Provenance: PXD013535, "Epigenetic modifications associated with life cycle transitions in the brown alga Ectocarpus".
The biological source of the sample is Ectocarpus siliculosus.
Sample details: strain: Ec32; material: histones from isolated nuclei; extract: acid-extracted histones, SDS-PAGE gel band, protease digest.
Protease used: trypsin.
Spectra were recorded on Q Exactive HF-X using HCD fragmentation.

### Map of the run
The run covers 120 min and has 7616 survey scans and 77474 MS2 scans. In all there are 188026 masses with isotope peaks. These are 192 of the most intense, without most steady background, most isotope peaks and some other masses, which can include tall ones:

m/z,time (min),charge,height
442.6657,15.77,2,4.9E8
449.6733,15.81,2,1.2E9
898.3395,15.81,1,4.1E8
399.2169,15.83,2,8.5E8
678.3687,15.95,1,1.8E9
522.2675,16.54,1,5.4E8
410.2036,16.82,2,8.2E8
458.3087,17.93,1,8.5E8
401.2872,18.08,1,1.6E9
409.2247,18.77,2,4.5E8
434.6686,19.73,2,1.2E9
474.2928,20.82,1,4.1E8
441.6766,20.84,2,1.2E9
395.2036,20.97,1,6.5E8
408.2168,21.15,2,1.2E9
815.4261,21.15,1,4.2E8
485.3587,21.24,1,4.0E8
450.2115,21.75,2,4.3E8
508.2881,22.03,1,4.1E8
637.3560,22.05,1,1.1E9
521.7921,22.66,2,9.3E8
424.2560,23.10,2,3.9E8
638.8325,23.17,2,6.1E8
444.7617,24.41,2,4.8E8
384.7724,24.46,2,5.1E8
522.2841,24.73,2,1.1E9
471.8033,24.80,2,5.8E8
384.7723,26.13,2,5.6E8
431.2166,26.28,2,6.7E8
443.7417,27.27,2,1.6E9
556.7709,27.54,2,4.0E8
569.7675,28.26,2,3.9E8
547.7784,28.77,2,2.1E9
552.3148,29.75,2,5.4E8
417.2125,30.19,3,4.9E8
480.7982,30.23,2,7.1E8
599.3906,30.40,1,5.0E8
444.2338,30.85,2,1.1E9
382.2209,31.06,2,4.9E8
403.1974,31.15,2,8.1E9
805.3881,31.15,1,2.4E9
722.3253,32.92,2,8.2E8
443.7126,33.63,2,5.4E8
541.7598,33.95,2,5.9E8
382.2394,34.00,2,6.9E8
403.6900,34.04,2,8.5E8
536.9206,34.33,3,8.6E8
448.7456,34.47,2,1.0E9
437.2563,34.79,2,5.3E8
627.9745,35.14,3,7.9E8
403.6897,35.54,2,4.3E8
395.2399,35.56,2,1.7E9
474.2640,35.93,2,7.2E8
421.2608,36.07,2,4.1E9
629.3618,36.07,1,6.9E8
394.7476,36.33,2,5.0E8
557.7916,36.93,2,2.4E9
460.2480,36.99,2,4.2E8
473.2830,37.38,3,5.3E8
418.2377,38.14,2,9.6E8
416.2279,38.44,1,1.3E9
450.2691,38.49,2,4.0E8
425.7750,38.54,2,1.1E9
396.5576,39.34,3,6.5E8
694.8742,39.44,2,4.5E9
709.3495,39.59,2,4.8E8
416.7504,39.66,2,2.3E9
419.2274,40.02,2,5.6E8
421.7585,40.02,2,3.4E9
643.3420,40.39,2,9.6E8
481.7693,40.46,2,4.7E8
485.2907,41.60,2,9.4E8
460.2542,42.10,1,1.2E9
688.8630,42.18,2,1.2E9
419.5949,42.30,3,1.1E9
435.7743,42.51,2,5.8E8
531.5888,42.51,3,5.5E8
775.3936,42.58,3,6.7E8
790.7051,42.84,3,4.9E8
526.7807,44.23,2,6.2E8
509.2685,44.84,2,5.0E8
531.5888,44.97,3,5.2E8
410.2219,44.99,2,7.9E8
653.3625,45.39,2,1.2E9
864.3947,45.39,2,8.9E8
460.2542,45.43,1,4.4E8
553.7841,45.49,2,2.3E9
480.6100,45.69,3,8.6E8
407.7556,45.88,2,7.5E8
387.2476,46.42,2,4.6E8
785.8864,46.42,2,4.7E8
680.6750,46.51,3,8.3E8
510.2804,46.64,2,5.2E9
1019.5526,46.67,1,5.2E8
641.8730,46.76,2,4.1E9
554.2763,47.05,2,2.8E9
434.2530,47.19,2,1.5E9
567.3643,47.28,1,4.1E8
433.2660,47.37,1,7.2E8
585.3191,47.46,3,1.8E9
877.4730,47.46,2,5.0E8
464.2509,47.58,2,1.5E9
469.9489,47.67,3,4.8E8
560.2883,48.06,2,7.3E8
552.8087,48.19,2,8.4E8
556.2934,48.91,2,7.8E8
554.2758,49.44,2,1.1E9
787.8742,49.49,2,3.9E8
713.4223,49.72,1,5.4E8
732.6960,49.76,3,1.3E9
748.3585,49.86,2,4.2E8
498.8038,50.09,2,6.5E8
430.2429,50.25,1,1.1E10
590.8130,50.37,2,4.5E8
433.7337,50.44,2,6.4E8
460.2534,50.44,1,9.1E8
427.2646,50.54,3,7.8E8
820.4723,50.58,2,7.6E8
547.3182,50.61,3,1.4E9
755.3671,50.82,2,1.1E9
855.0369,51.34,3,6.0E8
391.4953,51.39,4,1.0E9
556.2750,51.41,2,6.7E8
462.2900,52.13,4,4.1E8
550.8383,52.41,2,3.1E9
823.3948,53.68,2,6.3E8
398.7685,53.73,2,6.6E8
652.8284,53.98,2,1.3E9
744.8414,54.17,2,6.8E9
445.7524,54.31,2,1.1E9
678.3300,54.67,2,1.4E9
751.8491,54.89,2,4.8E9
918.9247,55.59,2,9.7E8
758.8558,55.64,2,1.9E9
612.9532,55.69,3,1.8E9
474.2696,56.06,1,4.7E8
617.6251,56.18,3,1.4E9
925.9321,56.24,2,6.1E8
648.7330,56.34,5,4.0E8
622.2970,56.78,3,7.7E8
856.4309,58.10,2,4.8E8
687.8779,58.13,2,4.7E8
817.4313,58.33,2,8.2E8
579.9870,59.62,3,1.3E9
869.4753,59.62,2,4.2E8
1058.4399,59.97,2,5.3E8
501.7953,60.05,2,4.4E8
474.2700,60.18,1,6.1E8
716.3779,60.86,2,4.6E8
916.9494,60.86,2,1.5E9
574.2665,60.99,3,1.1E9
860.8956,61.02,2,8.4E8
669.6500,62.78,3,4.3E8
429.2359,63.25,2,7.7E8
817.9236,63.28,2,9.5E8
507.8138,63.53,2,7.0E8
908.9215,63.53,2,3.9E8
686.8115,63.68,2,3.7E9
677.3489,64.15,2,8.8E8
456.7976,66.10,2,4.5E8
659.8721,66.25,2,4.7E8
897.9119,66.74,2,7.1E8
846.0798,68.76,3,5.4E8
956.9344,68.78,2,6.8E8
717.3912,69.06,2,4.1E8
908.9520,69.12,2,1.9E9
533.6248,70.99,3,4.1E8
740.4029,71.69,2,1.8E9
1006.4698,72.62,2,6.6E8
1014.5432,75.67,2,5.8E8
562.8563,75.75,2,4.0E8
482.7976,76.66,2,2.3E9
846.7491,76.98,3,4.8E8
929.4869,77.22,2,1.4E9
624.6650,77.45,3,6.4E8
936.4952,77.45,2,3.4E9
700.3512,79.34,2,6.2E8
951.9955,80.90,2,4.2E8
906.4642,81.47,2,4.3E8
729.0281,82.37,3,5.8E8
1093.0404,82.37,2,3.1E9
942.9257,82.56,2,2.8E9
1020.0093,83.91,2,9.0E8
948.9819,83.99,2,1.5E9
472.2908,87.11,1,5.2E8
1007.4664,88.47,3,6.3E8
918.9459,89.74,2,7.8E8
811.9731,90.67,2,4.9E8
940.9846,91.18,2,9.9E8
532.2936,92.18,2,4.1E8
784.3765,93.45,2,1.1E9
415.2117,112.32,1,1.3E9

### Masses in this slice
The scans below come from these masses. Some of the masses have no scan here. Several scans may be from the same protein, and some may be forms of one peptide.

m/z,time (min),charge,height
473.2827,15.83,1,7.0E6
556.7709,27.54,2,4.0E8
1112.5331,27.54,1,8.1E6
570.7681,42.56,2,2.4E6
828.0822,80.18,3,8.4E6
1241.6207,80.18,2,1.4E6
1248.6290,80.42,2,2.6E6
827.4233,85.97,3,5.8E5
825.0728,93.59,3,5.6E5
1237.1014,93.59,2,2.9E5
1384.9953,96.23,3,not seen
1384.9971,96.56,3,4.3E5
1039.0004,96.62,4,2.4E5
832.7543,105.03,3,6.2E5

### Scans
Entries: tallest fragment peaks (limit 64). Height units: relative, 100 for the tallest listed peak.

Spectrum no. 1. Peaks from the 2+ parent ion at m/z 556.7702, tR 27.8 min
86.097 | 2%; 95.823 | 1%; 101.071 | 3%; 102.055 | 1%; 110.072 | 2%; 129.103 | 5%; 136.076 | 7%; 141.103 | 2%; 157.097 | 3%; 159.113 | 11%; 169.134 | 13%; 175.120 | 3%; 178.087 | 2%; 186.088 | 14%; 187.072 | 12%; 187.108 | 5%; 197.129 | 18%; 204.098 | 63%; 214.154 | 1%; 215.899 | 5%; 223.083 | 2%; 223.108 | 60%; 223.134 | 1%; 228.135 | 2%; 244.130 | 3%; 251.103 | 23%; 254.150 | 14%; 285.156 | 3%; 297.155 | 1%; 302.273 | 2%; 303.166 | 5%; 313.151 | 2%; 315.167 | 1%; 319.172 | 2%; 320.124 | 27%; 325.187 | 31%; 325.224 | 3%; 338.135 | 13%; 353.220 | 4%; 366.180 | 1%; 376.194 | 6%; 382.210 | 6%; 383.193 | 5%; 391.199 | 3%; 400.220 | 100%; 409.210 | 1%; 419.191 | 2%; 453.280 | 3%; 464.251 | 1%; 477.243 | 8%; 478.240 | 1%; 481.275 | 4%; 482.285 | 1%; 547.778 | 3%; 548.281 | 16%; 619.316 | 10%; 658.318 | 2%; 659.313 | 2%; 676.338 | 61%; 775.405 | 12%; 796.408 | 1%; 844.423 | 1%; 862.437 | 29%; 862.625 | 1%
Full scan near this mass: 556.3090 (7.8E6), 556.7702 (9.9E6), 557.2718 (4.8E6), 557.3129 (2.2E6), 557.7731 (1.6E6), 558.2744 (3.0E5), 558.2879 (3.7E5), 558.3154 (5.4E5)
Ranked matches:
- SYSVGAATGGSR, firm
Protein: Voltage dependent anion channel (VDAC, D8LG27)
Peak identities:
129.103	int. VG-CO
136.076	imm(Y)
157.097	int. VG
159.113	int. SV-CO
175.120	y1+
187.108	int. SV
223.108	a2+
228.135	int. VGA
244.130	int. SVG
251.103	b2+
315.167	int. SVGA
319.172	y3+
320.124	b3-H2O+
338.135	b3+
376.194	y4+
419.191	b4-H2O+
477.243	y5+
548.281	y6+
619.316	y7+
659.313	y8-NH3+
676.338	y8+
775.405	y9+
844.423	y10-H2O+
862.437	y10+

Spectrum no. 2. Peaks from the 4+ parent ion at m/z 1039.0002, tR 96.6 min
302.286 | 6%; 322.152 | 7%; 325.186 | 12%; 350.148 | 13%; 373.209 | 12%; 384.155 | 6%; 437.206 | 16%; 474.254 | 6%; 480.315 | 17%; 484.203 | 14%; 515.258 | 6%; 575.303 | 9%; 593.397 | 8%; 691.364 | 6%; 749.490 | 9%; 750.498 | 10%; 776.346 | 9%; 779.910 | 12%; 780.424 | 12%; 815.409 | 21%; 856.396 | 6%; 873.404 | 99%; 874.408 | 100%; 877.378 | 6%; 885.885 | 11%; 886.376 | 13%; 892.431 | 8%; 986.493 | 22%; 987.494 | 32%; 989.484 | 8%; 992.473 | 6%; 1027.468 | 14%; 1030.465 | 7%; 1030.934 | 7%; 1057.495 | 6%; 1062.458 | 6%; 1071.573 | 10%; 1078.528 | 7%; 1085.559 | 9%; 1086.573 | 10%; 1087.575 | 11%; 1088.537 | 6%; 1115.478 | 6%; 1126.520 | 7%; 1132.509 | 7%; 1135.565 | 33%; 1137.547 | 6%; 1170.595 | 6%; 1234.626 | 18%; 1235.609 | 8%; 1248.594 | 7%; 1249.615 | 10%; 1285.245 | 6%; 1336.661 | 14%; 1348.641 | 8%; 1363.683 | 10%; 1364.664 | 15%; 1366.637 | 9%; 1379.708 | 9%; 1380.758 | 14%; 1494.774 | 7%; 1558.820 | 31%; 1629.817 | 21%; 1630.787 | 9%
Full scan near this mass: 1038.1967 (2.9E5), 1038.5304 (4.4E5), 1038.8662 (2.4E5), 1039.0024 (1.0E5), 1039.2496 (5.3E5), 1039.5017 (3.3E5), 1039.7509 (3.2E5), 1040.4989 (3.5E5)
Ranked matches:
- WGASLTC(cam)TNAM(ox)QTFNASGYYILQPNLVGSVM(ox)AVTTPEK, good
Protein: Voltage dependent anion channel (VDAC, D8LG27)
Peak identities:
325.186	int. PNL
373.209	y3+
384.155	int. GYY
474.254	y4+
515.258	b5+
575.303	y5+
776.346	b7+
779.910	y15++
877.378	b8+
892.431	y8+
992.473	y37++++
1062.458	b10+
1078.528	y10+
1135.565	y11+
1234.626	y12+
1558.820	y15+
1629.817	y30-H2O++
Further peaks fit a co-eluting peptide: LGIPVIGVVDTNSNPDGVDYVIPGNDDSIR, charge 3, m/z 1037.53; its peaks: b5+ 480.315, b6+ 593.397, b8+ 749.490, y8+ 873.404, y10+ 1085.559

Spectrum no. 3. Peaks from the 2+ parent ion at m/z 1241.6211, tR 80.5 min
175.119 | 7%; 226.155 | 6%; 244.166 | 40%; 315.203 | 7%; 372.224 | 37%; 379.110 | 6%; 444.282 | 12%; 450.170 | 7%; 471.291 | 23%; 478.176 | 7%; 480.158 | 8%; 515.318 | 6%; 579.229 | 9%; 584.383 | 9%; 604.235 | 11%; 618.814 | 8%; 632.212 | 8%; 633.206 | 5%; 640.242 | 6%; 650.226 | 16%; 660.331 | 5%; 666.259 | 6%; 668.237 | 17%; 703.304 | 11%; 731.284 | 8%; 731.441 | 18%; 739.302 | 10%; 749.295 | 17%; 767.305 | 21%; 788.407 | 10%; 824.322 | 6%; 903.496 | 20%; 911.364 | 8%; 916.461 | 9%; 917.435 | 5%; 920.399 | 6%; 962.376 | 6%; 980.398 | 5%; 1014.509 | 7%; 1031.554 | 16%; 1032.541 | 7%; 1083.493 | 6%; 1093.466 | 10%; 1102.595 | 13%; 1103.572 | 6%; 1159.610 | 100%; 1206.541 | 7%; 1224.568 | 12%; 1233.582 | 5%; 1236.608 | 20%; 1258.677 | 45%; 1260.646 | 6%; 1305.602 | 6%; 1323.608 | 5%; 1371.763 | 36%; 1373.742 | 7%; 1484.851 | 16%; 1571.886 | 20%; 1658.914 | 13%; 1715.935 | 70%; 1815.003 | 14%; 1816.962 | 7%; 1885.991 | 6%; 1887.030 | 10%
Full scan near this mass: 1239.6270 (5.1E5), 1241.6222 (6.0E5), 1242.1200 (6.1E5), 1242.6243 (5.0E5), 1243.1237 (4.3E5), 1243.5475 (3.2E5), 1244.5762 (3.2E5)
Ranked matches:
- TSTC(cam)M(ox)AVGSSLLVGAQGDFIVGAPK, firm
Protein: Voltage dependent anion channel (VDAC, D8LG27)
Peak identities:
226.155	y2-H2O+
244.166	y2+
315.203	y3+
372.224	y4+
379.110	int. C(cam)M(ox)A
450.170	b4+
471.291	y5+
478.176	int. C(cam)M(ox)AV
480.158	int. TC(cam)M(ox)A
584.383	y6+
640.242	a6+
650.226	b6-H2O+
668.237	b6+
703.304	b7-CH4SO+
731.441	y7+
749.295	b7-H2O+
767.305	b7+
824.322	b8+
903.496	y9+
911.364	b9+
980.398	b10-H2O+
1014.509	y10-NH3+
1031.554	y10+
1093.466	b11-H2O+
1102.595	y11+
1159.610	y12+
1206.541	b12-H2O+
1224.568	b12+
1258.677	y13+
1305.602	b13-H2O+
1323.608	b13+
1371.763	y14+
1484.851	y15+
1571.886	y16+
1658.914	y17+
1715.935	y18+
1815.003	y19+

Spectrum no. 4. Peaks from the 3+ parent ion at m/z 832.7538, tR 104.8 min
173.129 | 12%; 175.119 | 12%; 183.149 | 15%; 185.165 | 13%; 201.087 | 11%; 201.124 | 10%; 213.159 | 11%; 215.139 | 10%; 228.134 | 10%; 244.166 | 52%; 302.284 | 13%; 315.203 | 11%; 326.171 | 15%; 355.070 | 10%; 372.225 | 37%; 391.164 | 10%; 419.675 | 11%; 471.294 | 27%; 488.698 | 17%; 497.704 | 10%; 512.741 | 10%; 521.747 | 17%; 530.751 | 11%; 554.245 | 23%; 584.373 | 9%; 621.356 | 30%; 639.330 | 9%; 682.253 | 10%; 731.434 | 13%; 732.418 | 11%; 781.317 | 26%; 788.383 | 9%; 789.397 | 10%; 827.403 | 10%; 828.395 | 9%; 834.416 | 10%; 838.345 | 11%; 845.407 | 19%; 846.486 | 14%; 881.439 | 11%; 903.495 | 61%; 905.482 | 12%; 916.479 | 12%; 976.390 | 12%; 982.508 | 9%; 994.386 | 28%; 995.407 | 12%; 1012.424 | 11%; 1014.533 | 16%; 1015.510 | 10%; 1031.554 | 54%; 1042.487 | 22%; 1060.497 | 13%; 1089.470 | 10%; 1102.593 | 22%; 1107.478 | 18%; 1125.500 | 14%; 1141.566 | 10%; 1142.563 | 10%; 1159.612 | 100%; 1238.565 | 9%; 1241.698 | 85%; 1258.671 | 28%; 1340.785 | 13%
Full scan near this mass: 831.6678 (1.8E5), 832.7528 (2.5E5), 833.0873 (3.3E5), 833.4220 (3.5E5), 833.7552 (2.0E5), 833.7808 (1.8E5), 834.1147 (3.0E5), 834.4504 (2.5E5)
Against scan 3, the neutral mass is about 14.01 Da heavier. The peaks in common include scan 3's y4+, y5+, y6+, y9+, y10+, y11+, y12+ and y13+. Moved by the same mass: scan 3's b6+ to 682.253, b7+ to 781.317, b8+ to 838.345, b12+ to 1238.565.
Ranked matches:
- TSTC(pam)M(ox)AVGSSLLVGAQGDFIVGAPK, fair
Protein: Voltage dependent anion channel (VDAC, D8LG27), if the peptide is right
Peak identities:
173.129	int. SL-CO
185.165	int. LV-CO
201.124	int. SL
213.159	int. LV
228.134	int. AVG
244.166	y2+
315.203	y3+
372.225	y4+
471.294	y5+
584.373	y6+
682.253	b6+
781.317	b7+
838.345	b8+
903.495	y9+
994.386	b10-H2O+
1014.533	y10-NH3+
1031.554	y10+
1102.593	y11+
1107.478	b11-H2O+
1125.500	b11+
1159.612	y12+
1238.565	b12+
1258.671	y13+

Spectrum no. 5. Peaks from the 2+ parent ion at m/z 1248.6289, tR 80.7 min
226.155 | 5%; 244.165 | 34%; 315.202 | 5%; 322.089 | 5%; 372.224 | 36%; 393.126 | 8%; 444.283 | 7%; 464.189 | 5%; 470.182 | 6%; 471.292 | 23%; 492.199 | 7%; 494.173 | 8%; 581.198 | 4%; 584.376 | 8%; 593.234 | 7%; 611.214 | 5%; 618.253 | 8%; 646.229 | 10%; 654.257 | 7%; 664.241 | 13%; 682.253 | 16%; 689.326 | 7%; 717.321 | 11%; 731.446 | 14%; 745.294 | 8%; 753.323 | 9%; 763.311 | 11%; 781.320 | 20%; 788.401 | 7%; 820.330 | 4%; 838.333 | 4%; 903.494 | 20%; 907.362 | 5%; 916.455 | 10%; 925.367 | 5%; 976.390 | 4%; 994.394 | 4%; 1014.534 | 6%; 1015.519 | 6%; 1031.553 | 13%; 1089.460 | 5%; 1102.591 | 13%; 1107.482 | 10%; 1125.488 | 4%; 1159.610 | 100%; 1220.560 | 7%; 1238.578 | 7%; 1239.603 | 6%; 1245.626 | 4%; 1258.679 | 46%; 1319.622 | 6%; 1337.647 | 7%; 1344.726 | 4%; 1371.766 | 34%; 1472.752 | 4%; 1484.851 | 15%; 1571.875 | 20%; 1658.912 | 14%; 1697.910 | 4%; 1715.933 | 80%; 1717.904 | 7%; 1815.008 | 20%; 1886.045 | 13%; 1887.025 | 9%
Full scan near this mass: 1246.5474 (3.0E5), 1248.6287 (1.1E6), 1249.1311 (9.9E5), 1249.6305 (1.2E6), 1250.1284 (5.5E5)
Against scan 3, this peptide measures about 14.02 Da heavier. Shared peaks include scan 3's y12+, y13+, y14+, y15+, y16+, y17+, y18+ and y19+. Moved by the same mass: scan 3's b6+ to 682.253, b7+ to 781.320, b8+ to 838.333, b9+ to 925.367, b12+ to 1238.578.
Ranked matches:
- TSTC(pam)M(ox)AVGSSLLVGAQGDFIVGAPK, fair
Protein: Voltage dependent anion channel (VDAC, D8LG27), if the peptide is right
Peak identities:
226.155	y2-H2O+
244.165	y2+
315.202	y3+
322.089	int. C(pam)M(ox)
372.224	y4+
393.126	int. C(pam)M(ox)A
471.292	y5+
494.173	int. TC(pam)M(ox)A
584.376	y6+
611.214	b5+
618.253	b6-CH4SO+
654.257	a6+
664.241	b6-H2O+
682.253	b6+
717.321	b7-CH4SO+
731.446	y7+
753.323	a7+
763.311	b7-H2O+
781.320	b7+
820.330	b8-H2O+
838.333	b8+
903.494	y9+
907.362	b9-H2O+
925.367	b9+
994.394	b10-H2O+
1014.534	y10-NH3+
1031.553	y10+
1102.591	y11+
1107.482	b11-H2O+
1125.488	b11+
1159.610	y12+
1220.560	b12-H2O+
1238.578	b12+
1258.679	y13+
1319.622	b13-H2O+
1337.647	b13+
1371.766	y14+
1484.851	y15+
1571.875	y16+
1658.912	y17+
1697.910	y18-H2O+
1715.933	y18+
1815.008	y19+
1886.045	y20+

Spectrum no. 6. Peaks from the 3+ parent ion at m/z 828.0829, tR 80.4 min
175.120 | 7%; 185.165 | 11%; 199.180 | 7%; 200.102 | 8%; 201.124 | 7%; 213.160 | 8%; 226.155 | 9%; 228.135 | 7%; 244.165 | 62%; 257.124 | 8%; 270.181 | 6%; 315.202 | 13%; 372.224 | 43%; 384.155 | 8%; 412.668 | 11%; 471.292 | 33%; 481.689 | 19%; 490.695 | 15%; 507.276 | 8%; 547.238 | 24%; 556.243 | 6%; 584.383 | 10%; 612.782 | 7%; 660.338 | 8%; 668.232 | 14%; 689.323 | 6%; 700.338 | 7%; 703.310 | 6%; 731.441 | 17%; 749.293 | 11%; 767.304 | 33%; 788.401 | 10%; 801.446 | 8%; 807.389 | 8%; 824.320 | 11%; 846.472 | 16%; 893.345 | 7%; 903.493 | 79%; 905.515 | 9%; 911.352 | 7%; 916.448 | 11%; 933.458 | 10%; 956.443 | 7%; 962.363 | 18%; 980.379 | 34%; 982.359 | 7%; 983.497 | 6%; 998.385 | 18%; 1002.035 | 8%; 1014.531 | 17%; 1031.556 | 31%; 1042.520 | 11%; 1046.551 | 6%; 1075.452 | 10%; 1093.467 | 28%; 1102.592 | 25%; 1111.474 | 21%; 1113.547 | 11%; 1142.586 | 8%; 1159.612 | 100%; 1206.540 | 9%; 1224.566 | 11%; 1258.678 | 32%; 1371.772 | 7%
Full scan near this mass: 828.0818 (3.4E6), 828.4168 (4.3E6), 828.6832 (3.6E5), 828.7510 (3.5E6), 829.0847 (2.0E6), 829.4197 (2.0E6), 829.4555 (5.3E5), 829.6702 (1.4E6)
The same neutral mass as scan 3, in a different charge state and at about the same time. Recurring here: that scan's y6+, y7+, y9+, y10+, y11+, y12+, y13+ and y14+.
Ranked matches:
- TSTC(cam)M(ox)AVGSSLLVGAQGDFIVGAPK, firm
Protein: Voltage dependent anion channel (VDAC, D8LG27)
Peak identities:
185.165	int. LV-CO
200.102	int. AQ
201.124	int. SL
213.160	int. LV
226.155	y2-H2O+
228.135	int. AVG
244.165	y2+
257.124	int. GAQ
270.181	int. LVG
315.202	y3+
372.224	y4+
471.292	y5+
507.276	y10-H2O++
584.383	y6+
668.232	b6+
703.310	b7-CH4SO+
731.441	y7+
749.293	b7-H2O+
767.304	b7+
824.320	b8+
846.472	y8+
893.345	b9-H2O+
903.493	y9+
911.352	b9+
980.379	b10-H2O+
998.385	b10+
1014.531	y10-NH3+
1031.556	y10+
1093.467	b11-H2O+
1102.592	y11+
1111.474	b11+
1142.586	y12-NH3+
1159.612	y12+
1206.540	b12-H2O+
1224.566	b12+
1258.678	y13+
1371.772	y14+

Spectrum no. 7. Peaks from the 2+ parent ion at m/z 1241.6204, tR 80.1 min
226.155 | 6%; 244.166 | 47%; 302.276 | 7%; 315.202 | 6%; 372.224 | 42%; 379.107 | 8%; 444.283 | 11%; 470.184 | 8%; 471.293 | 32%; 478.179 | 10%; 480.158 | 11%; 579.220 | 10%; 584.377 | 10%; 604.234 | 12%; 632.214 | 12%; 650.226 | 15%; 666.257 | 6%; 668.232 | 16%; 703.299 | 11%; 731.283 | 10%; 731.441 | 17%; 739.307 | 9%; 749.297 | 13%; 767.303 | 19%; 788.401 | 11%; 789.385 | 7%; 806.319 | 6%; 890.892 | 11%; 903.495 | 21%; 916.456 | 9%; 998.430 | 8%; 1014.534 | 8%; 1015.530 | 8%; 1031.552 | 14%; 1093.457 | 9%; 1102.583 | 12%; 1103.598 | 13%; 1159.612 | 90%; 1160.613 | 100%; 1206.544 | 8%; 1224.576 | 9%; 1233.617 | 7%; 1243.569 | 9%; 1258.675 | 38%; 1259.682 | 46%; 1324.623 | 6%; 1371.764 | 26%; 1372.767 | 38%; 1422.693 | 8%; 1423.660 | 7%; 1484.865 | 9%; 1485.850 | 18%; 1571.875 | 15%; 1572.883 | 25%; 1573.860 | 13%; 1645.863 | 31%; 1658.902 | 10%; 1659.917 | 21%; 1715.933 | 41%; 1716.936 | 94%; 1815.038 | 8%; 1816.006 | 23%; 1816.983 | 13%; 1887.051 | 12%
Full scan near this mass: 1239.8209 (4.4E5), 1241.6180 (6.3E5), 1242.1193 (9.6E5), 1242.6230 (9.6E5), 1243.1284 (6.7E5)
Same neutral mass as scan 6, in a different charge state and at about the same time. Shared peaks include that scan's y6+, y7+, y9+, y10+, y11+, y12+, y13+ and y14+.
Ranked matches:
- TSTC(cam)M(ox)AVGSSLLVGAQGDFIVGAPK, firm
Protein: Voltage dependent anion channel (VDAC, D8LG27)
Peak identities:
226.155	y2-H2O+
244.166	y2+
315.202	y3+
372.224	y4+
379.107	int. C(cam)M(ox)A
471.293	y5+
478.179	int. C(cam)M(ox)AV
480.158	int. TC(cam)M(ox)A
584.377	y6+
650.226	b6-H2O+
668.232	b6+
731.441	y7+
739.307	a7+
749.297	b7-H2O+
767.303	b7+
806.319	b8-H2O+
903.495	y9+
1014.534	y10-NH3+
1015.530	y10-NH3+ 13C
1031.552	y10+
1093.457	b11-H2O+
1102.583	y11+
1159.612	y12+
1160.613	y12+ 13C
1206.544	b12-H2O+
1224.576	b12+
1258.675	y13+
1259.682	y13+ 13C
1371.764	y14+
1372.767	y14+ 13C
1484.865	y15+
1571.875	y16+
1572.883	y16+ 13C
1658.902	y17+
1715.933	y18+

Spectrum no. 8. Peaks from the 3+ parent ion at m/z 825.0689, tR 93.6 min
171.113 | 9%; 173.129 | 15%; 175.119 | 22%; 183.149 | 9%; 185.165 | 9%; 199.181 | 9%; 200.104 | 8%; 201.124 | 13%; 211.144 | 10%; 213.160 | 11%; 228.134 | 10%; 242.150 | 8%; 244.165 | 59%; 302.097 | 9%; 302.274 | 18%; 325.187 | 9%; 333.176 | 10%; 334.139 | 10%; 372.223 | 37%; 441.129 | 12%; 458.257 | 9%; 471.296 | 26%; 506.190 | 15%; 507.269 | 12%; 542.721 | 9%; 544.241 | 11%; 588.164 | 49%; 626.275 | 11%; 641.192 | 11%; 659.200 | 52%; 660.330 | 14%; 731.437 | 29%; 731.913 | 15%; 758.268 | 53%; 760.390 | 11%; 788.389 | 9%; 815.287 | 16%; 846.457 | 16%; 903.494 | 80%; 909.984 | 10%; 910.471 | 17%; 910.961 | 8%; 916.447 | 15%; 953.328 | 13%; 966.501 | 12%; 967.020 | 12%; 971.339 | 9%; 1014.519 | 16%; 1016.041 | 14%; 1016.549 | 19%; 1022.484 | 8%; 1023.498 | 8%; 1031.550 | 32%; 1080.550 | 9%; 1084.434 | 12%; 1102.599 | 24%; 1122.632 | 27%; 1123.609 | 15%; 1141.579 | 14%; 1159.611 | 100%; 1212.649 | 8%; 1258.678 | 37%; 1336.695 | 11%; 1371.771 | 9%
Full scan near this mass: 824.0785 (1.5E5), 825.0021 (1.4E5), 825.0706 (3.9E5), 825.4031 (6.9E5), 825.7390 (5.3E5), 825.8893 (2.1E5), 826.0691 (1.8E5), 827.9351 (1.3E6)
Compared with scan 7, this peptide measures about 9.04 Da lighter. Shared peaks include scan 7's y5+, y7+, y9+, y10+, y11+, y12+, y13+ and y14+. Shifted by that mass: scan 7's b6+ to 659.200, b7+ to 758.268.
Ranked matches:
- TSTC(triox)M(ox)AVGSSLLVGAQGDFIVGAPK, good
Protein: Voltage dependent anion channel (VDAC, D8LG27)
Peak identities:
171.113	int. AV
173.129	int. SL-CO
185.165	int. LV-CO
200.104	int. AQ
201.124	int. SL
213.160	int. LV
228.134	int. AVG
244.165	y2+
325.187	int. VGAP
372.223	y4+
441.129	b4+
471.296	y5+
507.269	y10-H2O++
588.164	b5+
641.192	b6-H2O+
659.200	b6+
731.437	y7+
758.268	b7+
815.287	b8+
903.494	y9+
971.339	b10-H2O+
1014.519	y10-NH3+
1031.550	y10+
1084.434	b11-H2O+
1102.599	y11+
1159.611	y12+
1258.678	y13+
1371.771	y14+

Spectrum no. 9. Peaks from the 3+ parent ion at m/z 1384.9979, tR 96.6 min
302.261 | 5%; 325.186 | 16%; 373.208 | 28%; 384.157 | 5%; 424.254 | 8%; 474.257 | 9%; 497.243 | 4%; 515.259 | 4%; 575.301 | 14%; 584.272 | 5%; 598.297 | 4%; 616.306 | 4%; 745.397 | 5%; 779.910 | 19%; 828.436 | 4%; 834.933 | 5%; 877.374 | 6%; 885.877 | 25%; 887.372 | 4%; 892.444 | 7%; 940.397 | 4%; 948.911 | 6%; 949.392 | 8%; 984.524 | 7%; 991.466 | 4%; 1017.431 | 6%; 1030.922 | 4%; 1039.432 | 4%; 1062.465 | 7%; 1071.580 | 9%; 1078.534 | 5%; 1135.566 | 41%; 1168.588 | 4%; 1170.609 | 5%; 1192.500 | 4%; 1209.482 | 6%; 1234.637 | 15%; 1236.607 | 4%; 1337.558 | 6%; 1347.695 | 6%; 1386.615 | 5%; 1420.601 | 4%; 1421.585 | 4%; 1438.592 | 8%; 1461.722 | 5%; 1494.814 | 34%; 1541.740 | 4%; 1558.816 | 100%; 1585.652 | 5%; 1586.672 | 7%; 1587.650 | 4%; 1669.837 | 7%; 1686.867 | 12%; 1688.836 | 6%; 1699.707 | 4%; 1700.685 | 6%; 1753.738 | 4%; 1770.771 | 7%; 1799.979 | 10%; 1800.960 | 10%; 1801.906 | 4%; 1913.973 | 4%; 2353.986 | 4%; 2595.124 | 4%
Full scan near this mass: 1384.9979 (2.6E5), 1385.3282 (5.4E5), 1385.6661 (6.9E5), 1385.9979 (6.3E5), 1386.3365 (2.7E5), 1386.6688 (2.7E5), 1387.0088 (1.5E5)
Same neutral mass as scan 2, in a different charge state and at about the same time. Recurring here: that scan's y4+, y5+, y8+, y10+, y11+, y12+, y15+ and y15++.
Ranked matches:
- WGASLTC(cam)TNAM(ox)QTFNASGYYILQPNLVGSVM(ox)AVTTPEK, firm
Protein: Voltage dependent anion channel (VDAC, D8LG27)
Peak identities:
325.186	int. PNL
373.208	y3+
384.157	int. GYY
424.254	int. PNLV
474.257	y4+
497.243	b5-H2O+
515.259	b5+
575.301	y5+
598.297	b6-H2O+
616.306	b6+
745.397	y7+
779.910	y15++
834.933	y16-H2O++
877.374	b8+
892.444	y8+
1062.465	b10+
1078.534	y10+
1135.566	y11+
1209.482	b11+
1234.637	y12+
1337.558	b12+
1347.695	y13+
1420.601	b13-H2O+
1421.585	b13-NH3+
1438.592	b13+
1494.814	y15-CH4SO+
1558.816	y15+
1585.652	b14+
1669.837	y16-NH3+
1686.867	y16+
1699.707	b15+
1753.738	b16-NH3+
1770.771	b16+
1799.979	y17+
2353.986	b21+
2595.124	b23+

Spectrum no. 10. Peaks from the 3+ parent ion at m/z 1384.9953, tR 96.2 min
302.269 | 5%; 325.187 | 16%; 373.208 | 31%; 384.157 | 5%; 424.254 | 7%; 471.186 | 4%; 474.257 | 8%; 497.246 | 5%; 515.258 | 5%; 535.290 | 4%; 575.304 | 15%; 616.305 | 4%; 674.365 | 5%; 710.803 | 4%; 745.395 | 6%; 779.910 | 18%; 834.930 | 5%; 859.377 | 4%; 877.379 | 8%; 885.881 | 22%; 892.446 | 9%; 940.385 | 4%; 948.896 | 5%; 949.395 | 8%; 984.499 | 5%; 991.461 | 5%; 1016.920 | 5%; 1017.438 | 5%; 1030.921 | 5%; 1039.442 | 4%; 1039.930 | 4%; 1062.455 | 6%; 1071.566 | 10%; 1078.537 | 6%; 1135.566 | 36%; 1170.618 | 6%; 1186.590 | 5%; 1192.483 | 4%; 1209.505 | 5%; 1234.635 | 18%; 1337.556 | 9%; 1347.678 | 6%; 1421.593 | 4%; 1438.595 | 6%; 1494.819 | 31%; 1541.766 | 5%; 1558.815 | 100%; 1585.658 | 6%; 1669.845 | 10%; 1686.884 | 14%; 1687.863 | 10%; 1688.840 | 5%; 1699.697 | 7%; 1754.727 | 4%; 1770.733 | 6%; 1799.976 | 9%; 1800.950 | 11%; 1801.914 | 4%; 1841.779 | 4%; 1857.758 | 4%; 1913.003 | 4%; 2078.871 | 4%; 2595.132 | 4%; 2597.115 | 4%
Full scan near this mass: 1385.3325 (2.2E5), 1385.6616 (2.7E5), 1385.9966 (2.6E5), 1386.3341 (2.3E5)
The same neutral mass as scan 2, at another charge and at about the same time. Shared peaks include that scan's y4+, y5+, y8+, y10+, y11+, y12+, y15+ and y15++.
Ranked matches:
- WGASLTC(cam)TNAM(ox)QTFNASGYYILQPNLVGSVM(ox)AVTTPEK, firm
Protein: Voltage dependent anion channel (VDAC, D8LG27)
Peak identities:
325.187	int. PNL
373.208	y3+
384.157	b4-H2O+
424.254	int. PNLV
471.186	int. SGYY
474.257	y4+
497.246	b5-H2O+
515.258	b5+
575.304	y5+
616.305	b6+
674.365	y6+
745.395	y7+
779.910	y15++
834.930	y16-H2O++
859.377	b8-H2O+
877.379	b8+
892.446	y8+
1062.455	b10+
1071.566	y11-CH4SO+
1078.537	y10+
1135.566	y11+
1192.483	b11-NH3+
1209.505	b11+
1234.635	y12+
1337.556	b12+
1421.593	b13-NH3+
1438.595	b13+
1541.766	y15-NH3+
1558.815	y15+
1585.658	b14+
1669.845	y16-NH3+
1686.884	y16+
1699.697	b15+
1770.733	b16+
1799.976	y17+
1857.758	b17+
1913.003	y18+
2595.132	b23+

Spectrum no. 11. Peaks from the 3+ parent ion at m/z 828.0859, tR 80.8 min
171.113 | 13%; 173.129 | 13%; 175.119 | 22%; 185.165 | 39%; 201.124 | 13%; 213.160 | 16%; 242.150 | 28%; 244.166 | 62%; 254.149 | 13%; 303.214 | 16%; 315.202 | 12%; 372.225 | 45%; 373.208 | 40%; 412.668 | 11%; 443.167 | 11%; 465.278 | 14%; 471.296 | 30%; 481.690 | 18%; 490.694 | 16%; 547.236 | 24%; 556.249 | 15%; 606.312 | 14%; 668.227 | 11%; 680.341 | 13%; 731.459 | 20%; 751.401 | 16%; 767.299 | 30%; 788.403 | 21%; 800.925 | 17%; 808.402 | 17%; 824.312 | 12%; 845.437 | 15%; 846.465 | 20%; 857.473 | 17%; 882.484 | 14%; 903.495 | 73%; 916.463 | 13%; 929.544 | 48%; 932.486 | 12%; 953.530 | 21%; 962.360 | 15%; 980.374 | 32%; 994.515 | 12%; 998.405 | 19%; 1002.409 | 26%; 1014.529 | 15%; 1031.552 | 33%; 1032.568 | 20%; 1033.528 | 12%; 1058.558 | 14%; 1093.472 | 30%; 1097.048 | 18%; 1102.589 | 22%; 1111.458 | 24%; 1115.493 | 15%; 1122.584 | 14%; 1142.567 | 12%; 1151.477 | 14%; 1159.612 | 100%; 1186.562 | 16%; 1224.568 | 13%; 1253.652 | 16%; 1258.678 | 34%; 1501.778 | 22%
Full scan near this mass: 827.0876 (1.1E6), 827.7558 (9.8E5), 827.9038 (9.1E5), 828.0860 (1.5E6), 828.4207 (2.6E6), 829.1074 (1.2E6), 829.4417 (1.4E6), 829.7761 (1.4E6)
The same neutral mass as scan 3, in a different charge state and at about the same time. Shared peaks include that scan's y3+, y4+, y5+, y9+, y10+, y11+, y12+ and y13+.
Ranked matches:
- TSTC(cam)M(ox)AVGSSLLVGAQGDFIVGAPK, firm
Protein: Voltage dependent anion channel (VDAC, D8LG27)
Peak identities:
171.113	int. AV
173.129	int. SL-CO
185.165	int. LV-CO
201.124	int. SL
213.160	int. LV
244.166	y2+
315.202	y3+
372.225	y4+
471.296	y5+
668.227	b6+
731.459	y7+
767.299	b7+
824.312	b8+
846.465	y8+
903.495	y9+
980.374	b10-H2O+
998.405	b10+
1014.529	y10-NH3+
1031.552	y10+
1093.472	b11-H2O+
1097.048	y22++
1102.589	y11+
1111.458	b11+
1142.567	y12-NH3+
1159.612	y12+
1224.568	b12+
1258.678	y13+

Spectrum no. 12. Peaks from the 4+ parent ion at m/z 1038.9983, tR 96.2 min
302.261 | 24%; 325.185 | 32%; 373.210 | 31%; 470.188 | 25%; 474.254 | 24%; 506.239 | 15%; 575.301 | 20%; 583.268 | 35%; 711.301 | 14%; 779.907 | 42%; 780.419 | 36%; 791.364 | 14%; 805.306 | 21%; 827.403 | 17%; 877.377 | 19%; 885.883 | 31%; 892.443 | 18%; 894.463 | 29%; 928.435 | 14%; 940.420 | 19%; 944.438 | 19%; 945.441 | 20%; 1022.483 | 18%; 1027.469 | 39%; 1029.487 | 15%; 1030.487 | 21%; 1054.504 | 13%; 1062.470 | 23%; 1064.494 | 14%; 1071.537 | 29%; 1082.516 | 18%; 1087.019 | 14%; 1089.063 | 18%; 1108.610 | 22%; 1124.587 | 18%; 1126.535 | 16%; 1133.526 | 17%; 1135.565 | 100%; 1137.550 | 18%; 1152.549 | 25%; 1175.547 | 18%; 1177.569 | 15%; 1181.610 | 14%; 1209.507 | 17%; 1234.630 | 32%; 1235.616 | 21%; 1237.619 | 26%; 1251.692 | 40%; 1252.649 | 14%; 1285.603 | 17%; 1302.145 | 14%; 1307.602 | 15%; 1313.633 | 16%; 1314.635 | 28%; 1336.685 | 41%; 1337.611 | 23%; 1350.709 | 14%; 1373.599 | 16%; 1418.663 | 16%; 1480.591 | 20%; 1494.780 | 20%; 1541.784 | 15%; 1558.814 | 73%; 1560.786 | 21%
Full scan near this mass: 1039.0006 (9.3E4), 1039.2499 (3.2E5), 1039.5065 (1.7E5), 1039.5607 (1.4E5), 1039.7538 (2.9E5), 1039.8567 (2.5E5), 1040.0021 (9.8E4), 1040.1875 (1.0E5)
Same neutral mass as scan 10, in a different charge state and at about the same time. Recurring here: that scan's y3+, y4+, y5+, y8+, y11+, y12+, y15+ and y15++.
Ranked matches:
- WGASLTC(cam)TNAM(ox)QTFNASGYYILQPNLVGSVM(ox)AVTTPEK, good
Protein: Voltage dependent anion channel (VDAC, D8LG27)
Peak identities:
325.185	int. PNL
373.210	y3+
474.254	y4+
575.301	y5+
779.907	y15++
877.377	b8+
892.443	y8+
1062.470	b10+
1135.565	y11+
1209.507	b11+
1234.630	y12+
1541.784	y15-NH3+
1558.814	y15+

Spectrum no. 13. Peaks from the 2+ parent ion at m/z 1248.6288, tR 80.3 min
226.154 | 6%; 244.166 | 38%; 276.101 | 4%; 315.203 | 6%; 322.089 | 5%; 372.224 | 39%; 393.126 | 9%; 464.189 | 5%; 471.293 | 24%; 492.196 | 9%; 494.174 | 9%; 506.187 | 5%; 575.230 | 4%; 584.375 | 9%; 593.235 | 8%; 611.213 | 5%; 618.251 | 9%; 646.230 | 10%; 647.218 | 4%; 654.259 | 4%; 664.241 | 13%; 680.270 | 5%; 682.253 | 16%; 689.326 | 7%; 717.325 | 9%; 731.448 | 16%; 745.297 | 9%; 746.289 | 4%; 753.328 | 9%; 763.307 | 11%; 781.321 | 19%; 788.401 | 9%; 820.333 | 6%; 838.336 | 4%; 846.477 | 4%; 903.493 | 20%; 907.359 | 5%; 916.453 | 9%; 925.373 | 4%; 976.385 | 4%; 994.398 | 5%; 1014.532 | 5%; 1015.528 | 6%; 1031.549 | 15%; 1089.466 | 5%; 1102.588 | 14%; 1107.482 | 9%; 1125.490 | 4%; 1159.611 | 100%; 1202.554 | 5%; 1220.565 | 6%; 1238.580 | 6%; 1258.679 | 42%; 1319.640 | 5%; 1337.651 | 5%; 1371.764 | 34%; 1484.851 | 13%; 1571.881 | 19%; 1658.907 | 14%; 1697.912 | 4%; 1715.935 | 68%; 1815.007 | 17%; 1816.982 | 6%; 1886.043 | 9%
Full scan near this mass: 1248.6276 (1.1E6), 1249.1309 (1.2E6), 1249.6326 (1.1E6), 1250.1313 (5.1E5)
Compared with scan 11, this peptide measures about 14.01 Da heavier. Shared peaks include scan 11's y5+, y7+, y8+, y9+, y10+, y11+, y12+ and y13+. Shifted by that mass: scan 11's b7+ to 781.321, b8+ to 838.336, b11+ to 1125.490, b12+ to 1238.580.
Ranked matches:
- TSTC(pam)M(ox)AVGSSLLVGAQGDFIVGAPK, fair
Protein: Voltage dependent anion channel (VDAC, D8LG27), if the peptide is right
Peak identities:
226.154	y2-H2O+
244.166	y2+
276.101	int. TC(pam)
315.203	y3+
322.089	int. C(pam)M(ox)
372.224	y4+
393.126	int. C(pam)M(ox)A
471.293	y5+
492.196	int. C(pam)M(ox)AV
494.174	int. TC(pam)M(ox)A
584.375	y6+
611.213	b5+
618.251	b6-CH4SO+
654.259	a6+
664.241	b6-H2O+
682.253	b6+
717.325	b7-CH4SO+
731.448	y7+
753.328	a7+
763.307	b7-H2O+
781.321	b7+
820.333	b8-H2O+
838.336	b8+
846.477	y8+
903.493	y9+
907.359	b9-H2O+
925.373	b9+
994.398	b10-H2O+
1014.532	y10-NH3+
1015.528	y10-NH3+ 13C
1031.549	y10+
1102.588	y11+
1107.482	b11-H2O+
1125.490	b11+
1159.611	y12+
1220.565	b12-H2O+
1238.580	b12+
1258.679	y13+
1319.640	b13-H2O+
1337.651	b13+
1371.764	y14+
1484.851	y15+
1571.881	y16+
1658.907	y17+
1697.912	y18-H2O+
1715.935	y18+
1815.007	y19+
1886.043	y20+

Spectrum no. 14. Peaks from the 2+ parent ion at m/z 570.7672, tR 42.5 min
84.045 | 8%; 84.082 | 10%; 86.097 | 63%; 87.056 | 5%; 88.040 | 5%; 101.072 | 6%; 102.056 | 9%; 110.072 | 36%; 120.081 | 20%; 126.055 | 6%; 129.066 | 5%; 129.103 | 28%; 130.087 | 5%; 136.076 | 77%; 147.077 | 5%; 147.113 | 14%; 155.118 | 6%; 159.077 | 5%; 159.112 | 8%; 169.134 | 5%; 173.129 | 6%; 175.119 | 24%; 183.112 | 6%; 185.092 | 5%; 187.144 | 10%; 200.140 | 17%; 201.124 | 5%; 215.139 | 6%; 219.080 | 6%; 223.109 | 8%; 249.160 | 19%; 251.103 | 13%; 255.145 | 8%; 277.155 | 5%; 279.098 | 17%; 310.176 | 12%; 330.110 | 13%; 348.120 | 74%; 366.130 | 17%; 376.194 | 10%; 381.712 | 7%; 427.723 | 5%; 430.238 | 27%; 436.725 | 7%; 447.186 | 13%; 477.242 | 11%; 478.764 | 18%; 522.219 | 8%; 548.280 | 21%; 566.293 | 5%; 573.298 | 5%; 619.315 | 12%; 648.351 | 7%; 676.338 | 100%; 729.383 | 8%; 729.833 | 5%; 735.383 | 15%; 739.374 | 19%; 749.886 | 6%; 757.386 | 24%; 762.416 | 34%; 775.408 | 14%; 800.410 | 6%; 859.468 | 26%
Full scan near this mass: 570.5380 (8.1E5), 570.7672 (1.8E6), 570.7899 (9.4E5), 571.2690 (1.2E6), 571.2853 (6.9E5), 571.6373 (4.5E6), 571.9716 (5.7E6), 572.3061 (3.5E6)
Against scan 1, this peptide measures about 27.99 Da heavier. Recurring here: scan 1's y1+, y4+, y5+, y6+, y7+, y8+ and y9+. Shifted by that mass: that scan's b2+ to 279.098, b3+ to 366.130.
Ranked matches:
- (fo)-SYSVGAATGGSR, fair
Protein: Voltage dependent anion channel (VDAC, D8LG27), if the peptide is right
Peak identities:
88.040	a1+
101.072	int. GA-CO
129.066	int. GA
136.076	imm(Y)
159.077	int. TG
175.119	y1+
251.103	a2+
279.098	b2+
348.120	b3-H2O+
366.130	b3+
376.194	y4+
447.186	b4-H2O+
477.242	y5+
522.219	b5+
548.280	y6+
619.315	y7+
676.338	y8+
775.408	y9+

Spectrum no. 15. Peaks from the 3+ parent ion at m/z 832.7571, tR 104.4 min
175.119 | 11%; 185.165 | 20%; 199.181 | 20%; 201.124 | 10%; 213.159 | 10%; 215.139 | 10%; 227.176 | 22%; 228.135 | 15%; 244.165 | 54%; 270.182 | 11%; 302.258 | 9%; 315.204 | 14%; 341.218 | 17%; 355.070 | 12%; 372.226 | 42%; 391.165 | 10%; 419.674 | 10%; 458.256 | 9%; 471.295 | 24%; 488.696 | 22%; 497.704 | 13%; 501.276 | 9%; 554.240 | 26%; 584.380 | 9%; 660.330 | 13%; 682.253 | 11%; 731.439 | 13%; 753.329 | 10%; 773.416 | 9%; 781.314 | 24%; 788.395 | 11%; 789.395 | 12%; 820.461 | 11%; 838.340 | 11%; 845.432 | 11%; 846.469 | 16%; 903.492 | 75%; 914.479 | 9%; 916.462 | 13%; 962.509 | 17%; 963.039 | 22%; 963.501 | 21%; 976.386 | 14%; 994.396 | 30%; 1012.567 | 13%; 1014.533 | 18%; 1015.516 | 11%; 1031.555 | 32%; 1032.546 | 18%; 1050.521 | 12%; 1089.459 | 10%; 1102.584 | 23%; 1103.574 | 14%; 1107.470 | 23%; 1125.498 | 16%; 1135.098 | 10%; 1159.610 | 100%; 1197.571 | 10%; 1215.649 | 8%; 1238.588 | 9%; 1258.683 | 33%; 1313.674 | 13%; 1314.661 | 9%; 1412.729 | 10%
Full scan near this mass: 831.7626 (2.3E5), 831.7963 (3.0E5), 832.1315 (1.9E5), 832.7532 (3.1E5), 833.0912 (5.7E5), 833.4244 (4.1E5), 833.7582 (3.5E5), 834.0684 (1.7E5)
Relative to scan 11, this peptide measures about 14.01 Da heavier. The peaks in common include scan 11's y4+, y5+, y8+, y9+, y10+, y11+, y12+ and y13+. Shifted by that mass: scan 11's b6+ to 682.253, b7+ to 781.314, b8+ to 838.340, b12+ to 1238.588.
Ranked matches:
- TSTC(pam)M(ox)AVGSSLLVGAQGDFIVGAPK, fair
Protein: Voltage dependent anion channel (VDAC, D8LG27), if the peptide is right
Peak identities:
185.165	int. LV-CO
199.181	int. LL-CO
201.124	int. SL
213.159	int. LV
227.176	int. LL
228.135	int. AVG
244.165	y2+
270.182	int. LVG
315.204	y3+
341.218	int. LVGA
372.226	y4+
471.295	y5+
584.380	y6+
682.253	b6+
731.439	y7+
753.329	a7+
781.314	b7+
838.340	b8+
846.469	y8+
903.492	y9+
994.396	b10-H2O+
1014.533	y10-NH3+
1031.555	y10+
1102.584	y11+
1107.470	b11-H2O+
1125.498	b11+
1159.610	y12+
1238.588	b12+
1258.683	y13+

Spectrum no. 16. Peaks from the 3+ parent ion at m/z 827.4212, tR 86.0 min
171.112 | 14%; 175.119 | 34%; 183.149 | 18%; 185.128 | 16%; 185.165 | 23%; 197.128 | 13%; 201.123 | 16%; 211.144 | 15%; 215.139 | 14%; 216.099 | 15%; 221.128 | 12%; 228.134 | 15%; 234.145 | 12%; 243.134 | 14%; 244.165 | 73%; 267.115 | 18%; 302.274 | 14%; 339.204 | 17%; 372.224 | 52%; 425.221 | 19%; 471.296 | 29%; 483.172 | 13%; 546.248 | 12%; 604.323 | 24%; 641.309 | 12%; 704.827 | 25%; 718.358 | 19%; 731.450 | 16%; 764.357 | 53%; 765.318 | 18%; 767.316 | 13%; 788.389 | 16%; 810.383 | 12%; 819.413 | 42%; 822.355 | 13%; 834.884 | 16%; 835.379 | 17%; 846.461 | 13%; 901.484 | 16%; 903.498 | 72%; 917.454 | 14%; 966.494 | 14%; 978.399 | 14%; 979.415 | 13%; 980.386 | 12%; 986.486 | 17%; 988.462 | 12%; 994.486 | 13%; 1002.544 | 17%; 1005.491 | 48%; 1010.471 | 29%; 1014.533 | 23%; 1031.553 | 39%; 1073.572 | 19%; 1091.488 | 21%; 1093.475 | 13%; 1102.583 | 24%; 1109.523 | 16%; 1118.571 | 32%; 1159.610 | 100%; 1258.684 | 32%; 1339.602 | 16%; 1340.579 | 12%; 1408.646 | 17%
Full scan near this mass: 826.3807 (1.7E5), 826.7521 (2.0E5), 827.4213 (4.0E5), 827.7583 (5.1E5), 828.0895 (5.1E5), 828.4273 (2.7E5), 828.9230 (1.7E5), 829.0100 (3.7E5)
Against scan 7, this peptide measures about 1.98 Da lighter. The peaks in common include scan 7's y4+, y5+, y7+, y9+, y10+, y11+, y12+ and y13+. Shifted by that mass: scan 7's b7+ to 765.318.
Ranked matches:
- TSTC(pam)MAVGSSLLVGAQGDFIVGAPK, fair
Protein: Voltage dependent anion channel (VDAC, D8LG27), if the peptide is right
Peak identities:
228.134	int. AVG
244.165	y2+
372.224	y4+
471.296	y5+
731.450	y7+
765.318	b7+
822.355	b8+
846.461	y8+
903.498	y9+
978.399	b10-H2O+
1014.533	y10-NH3+
1031.553	y10+
1091.488	b11-H2O+
1102.583	y11+
1159.610	y12+
1258.684	y13+

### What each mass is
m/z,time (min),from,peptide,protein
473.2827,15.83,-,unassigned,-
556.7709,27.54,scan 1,SYSVGAATGGSR,VDAC
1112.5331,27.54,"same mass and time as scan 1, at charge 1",SYSVGAATGGSR,VDAC
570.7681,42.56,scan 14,(fo)-SYSVGAATGGSR (uncertain),"VDAC, if the peptide is right"
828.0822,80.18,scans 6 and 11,TSTC(cam)M(ox)AVGSSLLVGAQGDFIVGAPK,VDAC
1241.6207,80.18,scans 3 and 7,TSTC(cam)M(ox)AVGSSLLVGAQGDFIVGAPK,VDAC
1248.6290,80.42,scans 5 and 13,TSTC(pam)M(ox)AVGSSLLVGAQGDFIVGAPK (uncertain),"VDAC, if the peptide is right"
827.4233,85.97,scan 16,TSTC(pam)MAVGSSLLVGAQGDFIVGAPK (uncertain),"VDAC, if the peptide is right"
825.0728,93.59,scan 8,TSTC(triox)M(ox)AVGSSLLVGAQGDFIVGAPK,VDAC
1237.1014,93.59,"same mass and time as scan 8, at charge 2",TSTC(triox)M(ox)AVGSSLLVGAQGDFIVGAPK,VDAC
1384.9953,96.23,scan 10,WGASLTC(cam)TNAM(ox)QTFNASGYYILQPNLVGSVM(ox)AVTTPEK,VDAC
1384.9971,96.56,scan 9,WGASLTC(cam)TNAM(ox)QTFNASGYYILQPNLVGSVM(ox)AVTTPEK,VDAC
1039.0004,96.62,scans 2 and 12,WGASLTC(cam)TNAM(ox)QTFNASGYYILQPNLVGSVM(ox)AVTTPEK,VDAC
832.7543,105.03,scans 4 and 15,TSTC(pam)M(ox)AVGSSLLVGAQGDFIVGAPK (uncertain),"VDAC, if the peptide is right"

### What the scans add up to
- Scans 1, 2, 3, 6, 7, 8, 9, 10, 11 and 12: 3 peptides of Voltage dependent anion channel (VDAC, D8LG27). These scans cover residues 176-200 and 206-255 of its 320 residues. Scans 4, 5, 13, 14, 15 and 16 may belong here too.